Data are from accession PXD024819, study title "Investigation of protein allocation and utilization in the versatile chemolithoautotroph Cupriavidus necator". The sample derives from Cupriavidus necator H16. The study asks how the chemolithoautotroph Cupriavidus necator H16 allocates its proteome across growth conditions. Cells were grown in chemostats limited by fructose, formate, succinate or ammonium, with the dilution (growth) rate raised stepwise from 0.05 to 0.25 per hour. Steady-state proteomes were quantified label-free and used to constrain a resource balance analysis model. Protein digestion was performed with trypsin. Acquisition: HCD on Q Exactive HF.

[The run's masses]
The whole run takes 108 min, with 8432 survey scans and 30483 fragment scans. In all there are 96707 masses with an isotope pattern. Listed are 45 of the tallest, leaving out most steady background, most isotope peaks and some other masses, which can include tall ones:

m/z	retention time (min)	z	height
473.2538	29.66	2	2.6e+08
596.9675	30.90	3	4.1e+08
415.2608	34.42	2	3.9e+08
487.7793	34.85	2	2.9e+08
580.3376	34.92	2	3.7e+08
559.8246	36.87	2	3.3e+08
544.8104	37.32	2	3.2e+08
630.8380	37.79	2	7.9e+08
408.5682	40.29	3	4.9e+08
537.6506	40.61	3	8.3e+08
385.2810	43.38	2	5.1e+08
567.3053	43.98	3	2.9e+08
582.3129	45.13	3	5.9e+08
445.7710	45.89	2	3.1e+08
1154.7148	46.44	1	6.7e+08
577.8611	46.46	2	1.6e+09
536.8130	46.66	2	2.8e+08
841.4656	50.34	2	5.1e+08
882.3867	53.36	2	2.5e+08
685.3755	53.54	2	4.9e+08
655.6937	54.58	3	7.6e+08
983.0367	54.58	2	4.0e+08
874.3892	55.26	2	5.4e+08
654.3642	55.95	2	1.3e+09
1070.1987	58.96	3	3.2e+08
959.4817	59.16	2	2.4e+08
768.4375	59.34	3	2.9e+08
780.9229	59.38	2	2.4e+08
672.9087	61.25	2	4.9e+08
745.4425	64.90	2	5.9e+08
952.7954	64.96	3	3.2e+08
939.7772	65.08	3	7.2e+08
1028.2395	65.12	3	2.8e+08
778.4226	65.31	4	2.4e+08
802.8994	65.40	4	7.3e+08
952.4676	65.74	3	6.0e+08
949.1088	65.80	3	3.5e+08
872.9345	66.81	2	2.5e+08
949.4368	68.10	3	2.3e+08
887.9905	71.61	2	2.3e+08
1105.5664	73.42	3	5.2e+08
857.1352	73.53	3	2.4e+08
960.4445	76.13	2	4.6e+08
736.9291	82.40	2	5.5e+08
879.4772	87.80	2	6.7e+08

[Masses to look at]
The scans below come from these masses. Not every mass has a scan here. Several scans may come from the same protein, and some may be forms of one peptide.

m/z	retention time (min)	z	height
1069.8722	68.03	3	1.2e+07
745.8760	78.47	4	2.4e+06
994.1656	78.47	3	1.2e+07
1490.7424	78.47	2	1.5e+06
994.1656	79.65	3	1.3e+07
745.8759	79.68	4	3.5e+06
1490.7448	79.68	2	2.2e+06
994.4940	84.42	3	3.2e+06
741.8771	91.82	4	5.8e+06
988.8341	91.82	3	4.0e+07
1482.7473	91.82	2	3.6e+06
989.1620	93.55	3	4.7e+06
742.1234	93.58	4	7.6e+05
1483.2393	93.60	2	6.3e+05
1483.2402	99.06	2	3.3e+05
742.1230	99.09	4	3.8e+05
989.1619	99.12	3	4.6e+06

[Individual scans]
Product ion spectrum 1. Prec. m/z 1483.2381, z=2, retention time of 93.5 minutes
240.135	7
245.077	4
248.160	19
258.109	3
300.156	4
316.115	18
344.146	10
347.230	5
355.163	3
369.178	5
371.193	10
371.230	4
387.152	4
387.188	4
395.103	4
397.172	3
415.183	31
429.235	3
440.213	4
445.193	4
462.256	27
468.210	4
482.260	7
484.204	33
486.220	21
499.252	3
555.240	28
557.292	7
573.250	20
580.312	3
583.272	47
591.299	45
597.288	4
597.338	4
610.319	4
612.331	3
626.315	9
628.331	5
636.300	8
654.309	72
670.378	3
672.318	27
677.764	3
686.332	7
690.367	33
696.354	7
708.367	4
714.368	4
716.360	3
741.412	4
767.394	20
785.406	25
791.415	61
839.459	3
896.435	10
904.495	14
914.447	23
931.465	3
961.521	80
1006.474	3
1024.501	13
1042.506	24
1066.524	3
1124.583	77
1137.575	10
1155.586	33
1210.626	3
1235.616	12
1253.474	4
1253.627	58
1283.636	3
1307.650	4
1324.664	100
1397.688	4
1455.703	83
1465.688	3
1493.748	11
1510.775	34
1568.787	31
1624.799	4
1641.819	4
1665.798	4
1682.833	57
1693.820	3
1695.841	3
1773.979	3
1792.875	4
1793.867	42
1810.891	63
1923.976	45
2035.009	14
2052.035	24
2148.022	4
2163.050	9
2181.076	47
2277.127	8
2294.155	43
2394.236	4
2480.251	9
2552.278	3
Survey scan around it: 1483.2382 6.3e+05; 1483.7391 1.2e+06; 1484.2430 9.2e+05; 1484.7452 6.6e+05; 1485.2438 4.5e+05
Explained peaks: {"248.160": "y2+", "347.230": "y3+", "462.256": "y4+", "591.299": "y5+", "690.367": "y6+", "791.415": "y7+", "904.495": "y8+", "961.521": "y9+", "1124.583": "y10+", "1253.627": "y11+", "1324.664": "y12+", "1455.703": "y13+", "1568.787": "y14+", "1682.833": "y15+", "1810.891": "y16+", "1923.976": "y17+", "2052.035": "y18+", "2181.076": "y19+", "2294.155": "y20+", "2480.251": "y22+", "316.115": "b3+", "415.183": "b4+", "486.220": "b5+", "573.250": "b6+", "672.318": "b7+", "785.406": "b8+", "914.447": "b9+", "1042.506": "b10+", "1155.586": "b11+", "1397.688": "b13+", "1510.775": "b14+", "1641.819": "b15+", "1235.616": "y11-H2O+", "1665.798": "y15-NH3+", "1792.875": "y16-H2O+", "1793.867": "y16-NH3+", "2035.009": "y18-NH3+", "2163.050": "y19-H2O+", "2277.127": "y20-NH3+", "397.172": "b4-H2O+", "468.210": "b5-H2O+", "555.240": "b6-H2O+", "654.309": "b7-H2O+", "767.394": "b8-H2O+", "896.435": "b9-H2O+", "1024.501": "b10-H2O+", "1137.575": "b11-H2O+", "1493.748": "b14-NH3+", "1624.799": "b15-NH3+", "1695.841": "b16-NH3+", "387.188": "a4+", "245.077": "internal-N[+0.9840]E", "258.109": "internal-EQ", "300.156": "internal-EVA", "344.146": "internal-N[+0.9840]EV", "371.193": "internal-IEQ", "371.230": "internal-ASVI", "429.235": "internal-SVIE", "445.193": "internal-TVED", "499.252": "internal-EQIQ"}
Assignment: AN[+0.9840]EVASVIEQIQNLMAEYGLTVEDVTK [very likely]
Protein: H-NS histone family protein (PHG180, Q7WXF4)

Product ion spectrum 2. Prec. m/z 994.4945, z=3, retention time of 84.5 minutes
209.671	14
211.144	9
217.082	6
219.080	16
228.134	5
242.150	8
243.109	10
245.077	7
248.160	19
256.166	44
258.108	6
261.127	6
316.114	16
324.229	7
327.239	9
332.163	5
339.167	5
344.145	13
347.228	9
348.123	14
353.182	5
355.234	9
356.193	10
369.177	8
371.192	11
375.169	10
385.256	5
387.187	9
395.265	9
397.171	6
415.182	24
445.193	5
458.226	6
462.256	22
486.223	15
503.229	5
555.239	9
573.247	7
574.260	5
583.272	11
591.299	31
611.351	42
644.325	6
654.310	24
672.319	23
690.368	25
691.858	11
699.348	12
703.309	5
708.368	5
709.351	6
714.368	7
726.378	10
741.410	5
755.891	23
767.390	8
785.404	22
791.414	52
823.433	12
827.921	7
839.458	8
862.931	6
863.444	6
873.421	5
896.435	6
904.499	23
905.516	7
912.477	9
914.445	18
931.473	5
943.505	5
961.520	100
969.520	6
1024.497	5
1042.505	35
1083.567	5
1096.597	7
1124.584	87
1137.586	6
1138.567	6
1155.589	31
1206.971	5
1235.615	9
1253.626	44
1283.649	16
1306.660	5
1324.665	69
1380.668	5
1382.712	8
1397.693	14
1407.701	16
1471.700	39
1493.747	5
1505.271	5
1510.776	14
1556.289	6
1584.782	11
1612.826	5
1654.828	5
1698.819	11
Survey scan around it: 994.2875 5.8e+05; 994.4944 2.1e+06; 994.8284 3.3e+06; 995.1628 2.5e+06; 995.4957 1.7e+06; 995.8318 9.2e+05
Against scan 1, the neutral mass is about 16.00 Da heavier. Shared peaks include scan 1's y5+, y6+, y7+, y8+, y9+, y10+, y11+ and y12+. Shifted by that mass: that scan's y13+ to 1471.700, y14+ to 1584.782, y15+ to 1698.819.
Explained peaks: {"248.160": "y2+", "347.228": "y3+", "462.256": "y4+", "591.299": "y5+", "690.368": "y6+", "791.414": "y7+", "904.499": "y8+", "961.520": "y9+", "1124.584": "y10+", "1253.626": "y11+", "1324.665": "y12+", "1471.700": "y13+", "1584.782": "y14+", "1698.819": "y15+", "316.114": "b3+", "415.182": "b4+", "486.223": "b5+", "573.247": "b6+", "672.319": "b7+", "785.404": "b8+", "914.445": "b9+", "1042.505": "b10+", "1155.589": "b11+", "1283.649": "b12+", "1397.693": "b13+", "1510.776": "b14+", "943.505": "y9-H2O+", "1235.615": "y11-H2O+", "1306.660": "y12-H2O+", "1407.701": "y13-CH4SO+", "397.171": "b4-H2O+", "555.239": "b6-H2O+", "654.310": "b7-H2O+", "767.390": "b8-H2O+", "896.435": "b9-H2O+", "1024.497": "b10-H2O+", "1137.586": "b11-H2O+", "1138.567": "b11-NH3+", "1380.668": "b13-NH3+", "1493.747": "b14-NH3+", "387.187": "a4+", "458.226": "a5+", "644.325": "a7+", "217.082": "internal-N[+0.9840]E-CO", "219.080": "internal-M[+15.9949]A", "228.134": "internal-NL", "242.150": "internal-QI", "243.109": "internal-QN", "245.077": "internal-N[+0.9840]E", "258.108": "internal-EQ", "261.127": "internal-LM[+15.9949]", "332.163": "internal-LM[+15.9949]A", "344.145": "internal-N[+0.9840]EV", "348.123": "internal-M[+15.9949]AE", "353.182": "internal-IEQ-H2O", "356.193": "internal-IQN", "371.192": "internal-IEQ", "375.169": "internal-NLM[+15.9949]", "445.193": "internal-TVED", "503.229": "internal-QNLM[+15.9949]"}
Assignment: AN[+0.9840]EVASVIEQIQNLM[+15.9949]AEYGLTVEDVTK [very likely]
Protein: H-NS histone family protein (PHG180, Q7WXF4)

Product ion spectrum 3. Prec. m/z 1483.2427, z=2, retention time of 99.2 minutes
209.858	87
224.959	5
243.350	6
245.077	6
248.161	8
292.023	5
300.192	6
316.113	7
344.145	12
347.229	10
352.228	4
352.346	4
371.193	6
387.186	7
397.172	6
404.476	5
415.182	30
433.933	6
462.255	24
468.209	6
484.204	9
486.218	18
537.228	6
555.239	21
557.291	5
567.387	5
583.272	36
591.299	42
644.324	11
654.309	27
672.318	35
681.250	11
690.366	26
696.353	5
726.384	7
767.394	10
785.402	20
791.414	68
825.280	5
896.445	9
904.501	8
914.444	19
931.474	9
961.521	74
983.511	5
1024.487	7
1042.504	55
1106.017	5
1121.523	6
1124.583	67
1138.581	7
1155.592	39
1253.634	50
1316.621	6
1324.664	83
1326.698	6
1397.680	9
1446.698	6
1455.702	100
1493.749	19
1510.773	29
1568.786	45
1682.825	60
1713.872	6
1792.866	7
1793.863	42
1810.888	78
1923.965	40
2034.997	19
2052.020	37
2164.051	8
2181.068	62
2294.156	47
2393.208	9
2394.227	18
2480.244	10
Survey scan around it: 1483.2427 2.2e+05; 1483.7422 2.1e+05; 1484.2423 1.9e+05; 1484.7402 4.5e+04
The same precursor as scan 1, but 6 min later. Shared peaks include that scan's y14+, y15+, y16+, y17+, y18+, y19+, y20+ and y22+.
Explained peaks: {"248.161": "y2+", "347.229": "y3+", "462.255": "y4+", "591.299": "y5+", "690.366": "y6+", "791.414": "y7+", "904.501": "y8+", "961.521": "y9+", "1124.583": "y10+", "1253.634": "y11+", "1324.664": "y12+", "1455.702": "y13+", "1568.786": "y14+", "1682.825": "y15+", "1810.888": "y16+", "1923.965": "y17+", "2052.020": "y18+", "2181.068": "y19+", "2294.156": "y20+", "2393.208": "y21+", "2480.244": "y22+", "316.113": "b3+", "415.182": "b4+", "486.218": "b5+", "672.318": "b7+", "785.402": "b8+", "914.444": "b9+", "1042.504": "b10+", "1155.592": "b11+", "1397.680": "b13+", "1510.773": "b14+", "1792.866": "y16-H2O+", "1793.863": "y16-NH3+", "2034.997": "y18-NH3+", "2164.051": "y19-NH3+", "397.172": "b4-H2O+", "468.209": "b5-H2O+", "555.239": "b6-H2O+", "654.309": "b7-H2O+", "767.394": "b8-H2O+", "896.445": "b9-H2O+", "1024.487": "b10-H2O+", "1493.749": "b14-NH3+", "387.186": "a4+", "644.324": "a7+", "245.077": "internal-N[+0.9840]E", "300.192": "internal-SVI", "344.145": "internal-N[+0.9840]EV", "371.193": "internal-IEQ", "2394.227": "y21+ 13C"}
Assignment: AN[+0.9840]EVASVIEQIQNLMAEYGLTVEDVTK [very likely]
Protein: H-NS histone family protein (PHG180, Q7WXF4)

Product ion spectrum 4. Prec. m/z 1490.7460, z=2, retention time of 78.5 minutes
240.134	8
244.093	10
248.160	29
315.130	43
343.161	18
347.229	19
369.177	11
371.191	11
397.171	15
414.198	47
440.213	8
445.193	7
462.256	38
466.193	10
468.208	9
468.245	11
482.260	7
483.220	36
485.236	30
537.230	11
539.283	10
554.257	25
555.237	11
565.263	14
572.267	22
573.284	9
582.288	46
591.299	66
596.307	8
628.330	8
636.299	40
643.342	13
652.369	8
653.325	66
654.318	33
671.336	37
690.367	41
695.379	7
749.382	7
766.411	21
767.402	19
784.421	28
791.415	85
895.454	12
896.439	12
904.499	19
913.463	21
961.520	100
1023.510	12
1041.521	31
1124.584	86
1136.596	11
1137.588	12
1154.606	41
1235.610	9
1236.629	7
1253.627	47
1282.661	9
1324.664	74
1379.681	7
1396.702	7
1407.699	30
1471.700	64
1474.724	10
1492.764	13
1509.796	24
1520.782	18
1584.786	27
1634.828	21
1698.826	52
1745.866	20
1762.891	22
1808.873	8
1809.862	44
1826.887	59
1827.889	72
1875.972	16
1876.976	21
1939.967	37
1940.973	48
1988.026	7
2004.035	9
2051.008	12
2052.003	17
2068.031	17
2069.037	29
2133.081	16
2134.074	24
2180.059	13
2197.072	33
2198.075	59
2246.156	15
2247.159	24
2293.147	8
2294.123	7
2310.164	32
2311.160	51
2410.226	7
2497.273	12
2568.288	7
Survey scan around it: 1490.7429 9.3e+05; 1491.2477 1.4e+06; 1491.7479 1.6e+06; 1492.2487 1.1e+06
Compared with scan 2, this peptide measures about 0.98 Da lighter. Recurring here: scan 2's y8+, y9+, y10+, y11+, y12+, y13+, y14+ and y15+. Moved by the same mass: that scan's b3+ to 315.130, b4+ to 414.198, b5+ to 485.236, b6+ to 572.267, b7+ to 671.336.
Explained peaks: {"248.160": "y2+", "347.229": "y3+", "462.256": "y4+", "591.299": "y5+", "690.367": "y6+", "791.415": "y7+", "904.499": "y8+", "961.520": "y9+", "1124.584": "y10+", "1253.627": "y11+", "1324.664": "y12+", "1471.700": "y13+", "1584.786": "y14+", "1698.826": "y15+", "1826.887": "y16+", "1939.967": "y17+", "2068.031": "y18+", "2197.072": "y19+", "2310.164": "y20+", "315.130": "b3+", "414.198": "b4+", "485.236": "b5+", "572.267": "b6+", "671.336": "b7+", "784.421": "b8+", "913.463": "b9+", "1041.521": "b10+", "1154.606": "b11+", "1282.661": "b12+", "1396.702": "b13+", "1509.796": "b14+", "573.284": "y5-H2O+", "1235.610": "y11-H2O+", "1407.699": "y13-CH4SO+", "1520.782": "y14-CH4SO+", "1634.828": "y15-CH4SO+", "1762.891": "y16-CH4SO+", "1808.873": "y16-H2O+", "1809.862": "y16-NH3+", "1875.972": "y17-CH4SO+", "2004.035": "y18-CH4SO+", "2051.008": "y18-NH3+", "2133.081": "y19-CH4SO+", "2180.059": "y19-NH3+", "2246.156": "y20-CH4SO+", "2293.147": "y20-NH3+", "397.171": "b4-NH3+", "468.208": "b5-NH3+", "554.257": "b6-H2O+", "555.237": "b6-NH3+", "653.325": "b7-H2O+", "766.411": "b8-H2O+", "895.454": "b9-H2O+", "896.439": "b9-NH3+", "1023.510": "b10-H2O+", "1136.596": "b11-H2O+", "1137.588": "b11-NH3+", "1379.681": "b13-NH3+", "1492.764": "b14-NH3+", "643.342": "a7+", "244.093": "internal-NE", "343.161": "internal-NEV", "371.191": "internal-IEQ", "445.193": "internal-TVED", "1827.889": "y16+ 13C", "1876.976": "y17-CH4SO+ 13C", "1940.973": "y17+ 13C", "2052.003": "y18-NH3+ 13C", "2069.037": "y18+ 13C", "2134.074": "y19-CH4SO+ 13C", "2198.075": "y19+ 13C", "2247.159": "y20-CH4SO+ 13C", "2311.160": "y20+ 13C"}
Assignment: ANEVASVIEQIQNLM[+15.9949]AEYGLTVEDVTK [near certain]
Protein: H-NS histone family protein (PHG180, Q7WXF4)

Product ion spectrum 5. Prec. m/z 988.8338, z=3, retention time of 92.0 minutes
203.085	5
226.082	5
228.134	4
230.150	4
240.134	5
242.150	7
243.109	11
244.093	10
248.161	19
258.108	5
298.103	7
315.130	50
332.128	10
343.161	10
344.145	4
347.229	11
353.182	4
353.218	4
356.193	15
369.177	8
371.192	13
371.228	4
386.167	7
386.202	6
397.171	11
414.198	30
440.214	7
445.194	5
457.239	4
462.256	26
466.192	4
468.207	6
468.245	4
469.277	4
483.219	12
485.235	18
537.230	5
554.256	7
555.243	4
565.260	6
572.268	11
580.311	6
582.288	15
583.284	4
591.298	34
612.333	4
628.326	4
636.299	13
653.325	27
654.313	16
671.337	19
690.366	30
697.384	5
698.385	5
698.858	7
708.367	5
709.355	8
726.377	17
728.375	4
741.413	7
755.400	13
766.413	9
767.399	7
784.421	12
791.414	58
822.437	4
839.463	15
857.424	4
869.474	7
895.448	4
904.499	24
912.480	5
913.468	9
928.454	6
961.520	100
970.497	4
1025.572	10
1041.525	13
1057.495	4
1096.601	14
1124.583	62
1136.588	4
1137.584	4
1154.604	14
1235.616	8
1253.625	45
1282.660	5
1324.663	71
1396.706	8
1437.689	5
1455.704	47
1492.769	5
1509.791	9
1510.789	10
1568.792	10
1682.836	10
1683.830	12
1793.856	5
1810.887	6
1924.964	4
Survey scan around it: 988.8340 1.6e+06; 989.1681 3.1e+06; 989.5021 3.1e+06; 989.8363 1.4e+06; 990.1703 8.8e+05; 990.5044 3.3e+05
Compared with scan 1, this peptide measures about 0.98 Da lighter. Shared peaks include scan 1's y9+, y10+, y11+, y12+, y13+, y14+, y15+ and y16+. Shifted by that mass: that scan's b3+ to 315.130, b4+ to 414.198, b5+ to 485.235, b6+ to 572.268, b7+ to 671.337.
Explained peaks: {"248.161": "y2+", "347.229": "y3+", "462.256": "y4+", "591.298": "y5+", "690.366": "y6+", "791.414": "y7+", "904.499": "y8+", "961.520": "y9+", "1124.583": "y10+", "1253.625": "y11+", "1324.663": "y12+", "1455.704": "y13+", "1568.792": "y14+", "1682.836": "y15+", "1810.887": "y16+", "315.130": "b3+", "414.198": "b4+", "485.235": "b5+", "572.268": "b6+", "671.337": "b7+", "784.421": "b8+", "913.468": "b9+", "1041.525": "b10+", "1154.604": "b11+", "1282.660": "b12+", "1396.706": "b13+", "1509.791": "b14+", "230.150": "y2-H2O+", "1235.616": "y11-H2O+", "1437.689": "y13-H2O+", "1793.856": "y16-NH3+", "298.103": "b3-NH3+", "397.171": "b4-NH3+", "468.207": "b5-NH3+", "554.256": "b6-H2O+", "555.243": "b6-NH3+", "653.325": "b7-H2O+", "654.313": "b7-NH3+", "766.413": "b8-H2O+", "767.399": "b8-NH3+", "895.448": "b9-H2O+", "1136.588": "b11-H2O+", "1137.584": "b11-NH3+", "1492.769": "b14-NH3+", "386.202": "a4+", "457.239": "a5+", "203.085": "internal-MA", "226.082": "internal-NE-H2O", "228.134": "internal-NL", "242.150": "internal-QI", "243.109": "internal-QN", "244.093": "internal-NE", "258.108": "internal-EQ", "332.128": "internal-MAE", "343.161": "internal-NEV", "344.145": "internal-VED", "353.182": "internal-IEQ-H2O", "356.193": "internal-IQN", "371.192": "internal-IEQ", "371.228": "internal-ASVI", "445.194": "internal-TVED", "469.277": "internal-IQNL", "1510.789": "b14+ 13C", "1683.830": "y15+ 13C"}
Assignment: ANEVASVIEQIQNLMAEYGLTVEDVTK [near certain]
Protein: H-NS histone family protein (PHG180, Q7WXF4)

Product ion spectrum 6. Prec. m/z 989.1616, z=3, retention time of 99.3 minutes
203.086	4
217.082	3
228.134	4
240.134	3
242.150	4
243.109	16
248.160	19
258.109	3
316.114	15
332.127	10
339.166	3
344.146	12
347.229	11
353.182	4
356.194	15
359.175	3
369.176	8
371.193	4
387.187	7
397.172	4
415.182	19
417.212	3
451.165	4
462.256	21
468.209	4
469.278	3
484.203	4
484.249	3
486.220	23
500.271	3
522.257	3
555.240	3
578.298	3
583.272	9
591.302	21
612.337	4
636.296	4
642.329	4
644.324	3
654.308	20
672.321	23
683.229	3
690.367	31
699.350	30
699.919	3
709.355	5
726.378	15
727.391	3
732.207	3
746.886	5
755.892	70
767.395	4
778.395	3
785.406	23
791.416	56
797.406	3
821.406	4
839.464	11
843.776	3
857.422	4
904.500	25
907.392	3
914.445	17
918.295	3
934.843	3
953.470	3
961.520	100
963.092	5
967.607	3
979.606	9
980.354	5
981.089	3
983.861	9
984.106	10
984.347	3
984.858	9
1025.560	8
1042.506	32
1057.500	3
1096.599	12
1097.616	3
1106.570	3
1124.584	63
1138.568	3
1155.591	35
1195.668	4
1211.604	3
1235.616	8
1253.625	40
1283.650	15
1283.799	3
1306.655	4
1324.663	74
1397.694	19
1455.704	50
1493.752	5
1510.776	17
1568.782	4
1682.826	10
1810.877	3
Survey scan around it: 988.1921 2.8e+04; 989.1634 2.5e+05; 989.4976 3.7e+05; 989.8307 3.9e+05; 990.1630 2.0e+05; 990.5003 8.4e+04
The same neutral mass as scan 1, at another charge, but 6 min later. The peaks in common include that scan's y9+, y10+, y11+, y12+, y13+, y14+, y15+ and y16+.
Explained peaks: {"248.160": "y2+", "347.229": "y3+", "462.256": "y4+", "591.302": "y5+", "690.367": "y6+", "791.416": "y7+", "904.500": "y8+", "961.520": "y9+", "1124.584": "y10+", "1253.625": "y11+", "1324.663": "y12+", "1455.704": "y13+", "1568.782": "y14+", "1682.826": "y15+", "1810.877": "y16+", "316.114": "b3+", "415.182": "b4+", "486.220": "b5+", "672.321": "b7+", "785.406": "b8+", "914.445": "b9+", "1042.506": "b10+", "1155.591": "b11+", "1283.650": "b12+", "1397.694": "b13+", "1510.776": "b14+", "1106.570": "y10-H2O+", "1235.616": "y11-H2O+", "1306.655": "y12-H2O+", "397.172": "b4-H2O+", "468.209": "b5-H2O+", "555.240": "b6-H2O+", "654.308": "b7-H2O+", "767.395": "b8-H2O+", "1138.568": "b11-NH3+", "1493.752": "b14-NH3+", "387.187": "a4+", "644.324": "a7+", "203.086": "internal-MA", "228.134": "internal-NL", "242.150": "internal-QI", "243.109": "internal-QN", "258.109": "internal-EQ", "332.127": "internal-MAE", "344.146": "internal-N[+0.9840]EV", "353.182": "internal-IEQ-H2O", "356.194": "internal-IQN", "359.175": "internal-NLM", "371.193": "internal-IEQ", "469.278": "internal-IQNL", "484.249": "internal-QIQN"}
Assignment: AN[+0.9840]EVASVIEQIQNLMAEYGLTVEDVTK [very likely]
Protein: H-NS histone family protein (PHG180, Q7WXF4)

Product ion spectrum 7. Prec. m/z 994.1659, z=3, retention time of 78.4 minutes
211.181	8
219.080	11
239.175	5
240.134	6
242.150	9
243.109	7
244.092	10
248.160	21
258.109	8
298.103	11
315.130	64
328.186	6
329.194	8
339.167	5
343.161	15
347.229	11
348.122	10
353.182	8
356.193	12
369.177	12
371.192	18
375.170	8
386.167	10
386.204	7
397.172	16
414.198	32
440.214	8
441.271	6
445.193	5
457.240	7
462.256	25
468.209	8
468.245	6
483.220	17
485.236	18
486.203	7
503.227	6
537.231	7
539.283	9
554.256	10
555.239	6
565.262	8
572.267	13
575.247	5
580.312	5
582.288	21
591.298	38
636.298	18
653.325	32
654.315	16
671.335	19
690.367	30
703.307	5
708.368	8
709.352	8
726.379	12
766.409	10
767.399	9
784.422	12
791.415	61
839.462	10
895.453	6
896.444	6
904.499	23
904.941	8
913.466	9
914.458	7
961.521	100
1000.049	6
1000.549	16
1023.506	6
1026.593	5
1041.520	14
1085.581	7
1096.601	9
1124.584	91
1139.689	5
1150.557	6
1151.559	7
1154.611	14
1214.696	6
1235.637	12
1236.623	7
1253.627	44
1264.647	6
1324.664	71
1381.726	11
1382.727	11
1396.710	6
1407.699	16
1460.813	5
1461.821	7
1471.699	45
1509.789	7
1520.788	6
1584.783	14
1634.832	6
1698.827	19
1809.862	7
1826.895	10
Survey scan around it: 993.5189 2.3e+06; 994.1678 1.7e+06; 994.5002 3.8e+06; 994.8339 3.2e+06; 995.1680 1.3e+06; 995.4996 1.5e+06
The same neutral mass as scan 4, at another charge and at about the same time. The peaks in common include that scan's y9+, y10+, y11+, y12+, y13+, y14+, y15+ and y16+.
Explained peaks: {"248.160": "y2+", "347.229": "y3+", "462.256": "y4+", "591.298": "y5+", "690.367": "y6+", "791.415": "y7+", "904.499": "y8+", "961.521": "y9+", "1124.584": "y10+", "1253.627": "y11+", "1324.664": "y12+", "1471.699": "y13+", "1584.783": "y14+", "1698.827": "y15+", "1826.895": "y16+", "315.130": "b3+", "414.198": "b4+", "485.236": "b5+", "572.267": "b6+", "671.335": "b7+", "784.422": "b8+", "913.466": "b9+", "1041.520": "b10+", "1154.611": "b11+", "1396.710": "b13+", "1509.789": "b14+", "1407.699": "y13-CH4SO+", "1520.788": "y14-CH4SO+", "1634.832": "y15-CH4SO+", "1809.862": "y16-NH3+", "904.941": "y16-H2O++", "298.103": "b3-NH3+", "397.172": "b4-NH3+", "468.209": "b5-NH3+", "554.256": "b6-H2O+", "555.239": "b6-NH3+", "653.325": "b7-H2O+", "654.315": "b7-NH3+", "766.409": "b8-H2O+", "767.399": "b8-NH3+", "895.453": "b9-H2O+", "896.444": "b9-NH3+", "1023.506": "b10-H2O+", "1264.647": "b12-H2O+", "386.204": "a4+", "457.240": "a5+", "219.080": "internal-M[+15.9949]A", "242.150": "internal-QI", "243.109": "internal-QN", "244.092": "internal-NE", "258.109": "internal-EQ", "343.161": "internal-NEV", "348.122": "internal-M[+15.9949]AE", "353.182": "internal-IEQ-H2O", "356.193": "internal-IQN", "371.192": "internal-IEQ", "375.170": "internal-NLM[+15.9949]", "445.193": "internal-TVED", "503.227": "internal-QNLM[+15.9949]"}
Assignment: ANEVASVIEQIQNLM[+15.9949]AEYGLTVEDVTK [near certain]
Protein: H-NS histone family protein (PHG180, Q7WXF4)

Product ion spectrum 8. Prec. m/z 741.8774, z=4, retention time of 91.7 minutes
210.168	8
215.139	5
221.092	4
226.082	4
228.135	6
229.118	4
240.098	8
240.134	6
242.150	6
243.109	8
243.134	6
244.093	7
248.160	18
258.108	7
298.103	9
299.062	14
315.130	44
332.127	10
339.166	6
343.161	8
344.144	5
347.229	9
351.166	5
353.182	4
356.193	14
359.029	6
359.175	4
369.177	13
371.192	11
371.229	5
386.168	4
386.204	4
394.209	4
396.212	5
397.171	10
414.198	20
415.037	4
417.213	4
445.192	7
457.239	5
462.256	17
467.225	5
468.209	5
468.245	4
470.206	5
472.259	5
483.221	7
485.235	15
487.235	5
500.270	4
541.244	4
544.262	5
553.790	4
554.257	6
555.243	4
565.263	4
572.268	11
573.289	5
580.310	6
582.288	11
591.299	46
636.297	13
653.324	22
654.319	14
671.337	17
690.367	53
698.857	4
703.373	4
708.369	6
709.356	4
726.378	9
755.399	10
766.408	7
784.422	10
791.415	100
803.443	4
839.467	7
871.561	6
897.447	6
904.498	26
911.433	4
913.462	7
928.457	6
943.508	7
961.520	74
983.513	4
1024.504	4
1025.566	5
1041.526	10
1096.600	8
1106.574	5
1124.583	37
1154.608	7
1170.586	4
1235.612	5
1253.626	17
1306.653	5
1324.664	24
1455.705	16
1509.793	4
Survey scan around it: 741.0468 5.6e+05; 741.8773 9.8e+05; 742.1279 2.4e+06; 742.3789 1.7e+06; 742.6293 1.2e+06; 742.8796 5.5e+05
The same neutral mass as scan 5, at another charge and at about the same time. The peaks in common include scan 5's y6+, y7+, y8+, y9+, y10+, y11+, y12+ and y13+.
Explained peaks: {"248.160": "y2+", "347.229": "y3+", "462.256": "y4+", "591.299": "y5+", "690.367": "y6+", "791.415": "y7+", "396.212": "y7++", "904.498": "y8+", "961.520": "y9+", "1124.583": "y10+", "1253.626": "y11+", "1324.664": "y12+", "1455.705": "y13+", "315.130": "b3+", "414.198": "b4+", "485.235": "b5+", "572.268": "b6+", "671.337": "b7+", "784.422": "b8+", "913.462": "b9+", "1041.526": "b10+", "1154.608": "b11+", "1509.793": "b14+", "573.289": "y5-H2O+", "943.508": "y9-H2O+", "472.259": "y9-H2O++", "1106.574": "y10-H2O+", "553.790": "y10-H2O++", "1235.612": "y11-H2O+", "1306.653": "y12-H2O+", "298.103": "b3-NH3+", "397.171": "b4-NH3+", "467.225": "b5-H2O+", "468.209": "b5-NH3+", "554.257": "b6-H2O+", "555.243": "b6-NH3+", "653.324": "b7-H2O+", "766.408": "b8-H2O+", "1024.504": "b10-NH3+", "386.204": "a4+", "457.239": "a5+", "215.139": "internal-LT", "221.092": "internal-YG", "226.082": "internal-NE-H2O", "228.135": "internal-NL", "229.118": "internal-EV", "240.098": "internal-EQ-H2O", "242.150": "internal-QI", "243.109": "internal-QN", "243.134": "internal-IE", "244.093": "internal-NE", "258.108": "internal-EQ", "332.127": "internal-MAE", "343.161": "internal-NEV", "344.144": "internal-VED", "353.182": "internal-IEQ-H2O", "356.193": "internal-IQN", "359.175": "internal-NLM", "371.192": "internal-IEQ", "371.229": "internal-ASVI", "445.192": "internal-TVED", "487.235": "internal-QNLM"}
Assignment: ANEVASVIEQIQNLMAEYGLTVEDVTK [near certain]
Protein: H-NS histone family protein (PHG180, Q7WXF4)

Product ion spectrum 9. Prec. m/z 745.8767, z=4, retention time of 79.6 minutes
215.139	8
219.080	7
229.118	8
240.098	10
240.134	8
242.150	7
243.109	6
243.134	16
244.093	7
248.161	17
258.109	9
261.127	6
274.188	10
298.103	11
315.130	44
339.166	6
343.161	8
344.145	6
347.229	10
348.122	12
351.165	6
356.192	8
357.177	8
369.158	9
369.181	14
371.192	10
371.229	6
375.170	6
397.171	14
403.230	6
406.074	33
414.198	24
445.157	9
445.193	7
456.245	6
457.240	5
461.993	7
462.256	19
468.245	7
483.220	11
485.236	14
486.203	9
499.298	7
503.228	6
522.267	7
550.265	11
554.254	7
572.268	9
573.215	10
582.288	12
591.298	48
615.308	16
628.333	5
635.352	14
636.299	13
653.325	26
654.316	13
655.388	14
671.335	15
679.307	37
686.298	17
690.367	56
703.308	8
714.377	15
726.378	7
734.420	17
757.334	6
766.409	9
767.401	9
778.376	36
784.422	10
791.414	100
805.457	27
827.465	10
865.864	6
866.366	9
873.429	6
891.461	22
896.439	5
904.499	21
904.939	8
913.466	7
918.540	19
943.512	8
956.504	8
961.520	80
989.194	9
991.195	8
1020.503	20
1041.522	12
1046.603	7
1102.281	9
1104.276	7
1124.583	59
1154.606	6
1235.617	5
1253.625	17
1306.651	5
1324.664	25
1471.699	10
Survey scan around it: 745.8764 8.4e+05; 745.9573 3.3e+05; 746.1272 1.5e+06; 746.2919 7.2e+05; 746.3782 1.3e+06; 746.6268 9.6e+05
Same neutral mass as scan 4, at another charge. Recurring here: scan 4's y6+, y7+, y8+, y9+, y10+, y11+, y12+ and y13+.
Explained peaks: {"248.161": "y2+", "347.229": "y3+", "462.256": "y4+", "591.298": "y5+", "690.367": "y6+", "791.414": "y7+", "904.499": "y8+", "961.520": "y9+", "1124.583": "y10+", "1253.625": "y11+", "1324.664": "y12+", "1471.699": "y13+", "315.130": "b3+", "414.198": "b4+", "485.236": "b5+", "572.268": "b6+", "671.335": "b7+", "784.422": "b8+", "913.466": "b9+", "1041.522": "b10+", "1154.606": "b11+", "943.512": "y9-H2O+", "1235.617": "y11-H2O+", "1306.651": "y12-H2O+", "904.939": "y16-H2O++", "298.103": "b3-NH3+", "397.171": "b4-NH3+", "554.254": "b6-H2O+", "653.325": "b7-H2O+", "654.316": "b7-NH3+", "766.409": "b8-H2O+", "896.439": "b9-NH3+", "457.240": "a5+", "215.139": "internal-LT", "219.080": "internal-M[+15.9949]A", "229.118": "internal-EV", "240.098": "internal-EQ-H2O", "242.150": "internal-QI", "243.109": "internal-QN", "243.134": "internal-IE", "244.093": "internal-NE", "258.109": "internal-EQ", "261.127": "internal-LM[+15.9949]", "343.161": "internal-NEV", "344.145": "internal-VED", "348.122": "internal-M[+15.9949]AE", "356.192": "internal-IQN", "371.192": "internal-IEQ", "371.229": "internal-ASVI", "375.170": "internal-NLM[+15.9949]", "445.193": "internal-TVED", "503.228": "internal-QNLM[+15.9949]"}
Assignment: ANEVASVIEQIQNLM[+15.9949]AEYGLTVEDVTK [near certain]
Protein: H-NS histone family protein (PHG180, Q7WXF4)

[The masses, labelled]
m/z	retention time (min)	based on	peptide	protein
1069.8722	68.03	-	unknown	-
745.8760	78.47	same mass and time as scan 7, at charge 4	ANEVASVIEQIQNLM[+15.9949]AEYGLTVEDVTK	PHG180
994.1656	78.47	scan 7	ANEVASVIEQIQNLM[+15.9949]AEYGLTVEDVTK	PHG180
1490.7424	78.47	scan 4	ANEVASVIEQIQNLM[+15.9949]AEYGLTVEDVTK	PHG180
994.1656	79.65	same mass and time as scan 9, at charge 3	ANEVASVIEQIQNLM[+15.9949]AEYGLTVEDVTK	PHG180
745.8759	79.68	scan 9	ANEVASVIEQIQNLM[+15.9949]AEYGLTVEDVTK	PHG180
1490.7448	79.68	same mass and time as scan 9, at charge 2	ANEVASVIEQIQNLM[+15.9949]AEYGLTVEDVTK	PHG180
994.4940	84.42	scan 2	AN[+0.9840]EVASVIEQIQNLM[+15.9949]AEYGLTVEDVTK	PHG180
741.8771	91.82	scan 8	ANEVASVIEQIQNLMAEYGLTVEDVTK	PHG180
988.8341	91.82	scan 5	ANEVASVIEQIQNLMAEYGLTVEDVTK	PHG180
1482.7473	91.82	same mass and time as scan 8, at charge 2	ANEVASVIEQIQNLMAEYGLTVEDVTK	PHG180
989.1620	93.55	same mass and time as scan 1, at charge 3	AN[+0.9840]EVASVIEQIQNLMAEYGLTVEDVTK	PHG180
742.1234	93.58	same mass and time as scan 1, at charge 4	AN[+0.9840]EVASVIEQIQNLMAEYGLTVEDVTK	PHG180
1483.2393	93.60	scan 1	AN[+0.9840]EVASVIEQIQNLMAEYGLTVEDVTK	PHG180
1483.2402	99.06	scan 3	AN[+0.9840]EVASVIEQIQNLMAEYGLTVEDVTK	PHG180
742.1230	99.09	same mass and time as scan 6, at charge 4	AN[+0.9840]EVASVIEQIQNLMAEYGLTVEDVTK	PHG180
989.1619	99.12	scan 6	AN[+0.9840]EVASVIEQIQNLMAEYGLTVEDVTK	PHG180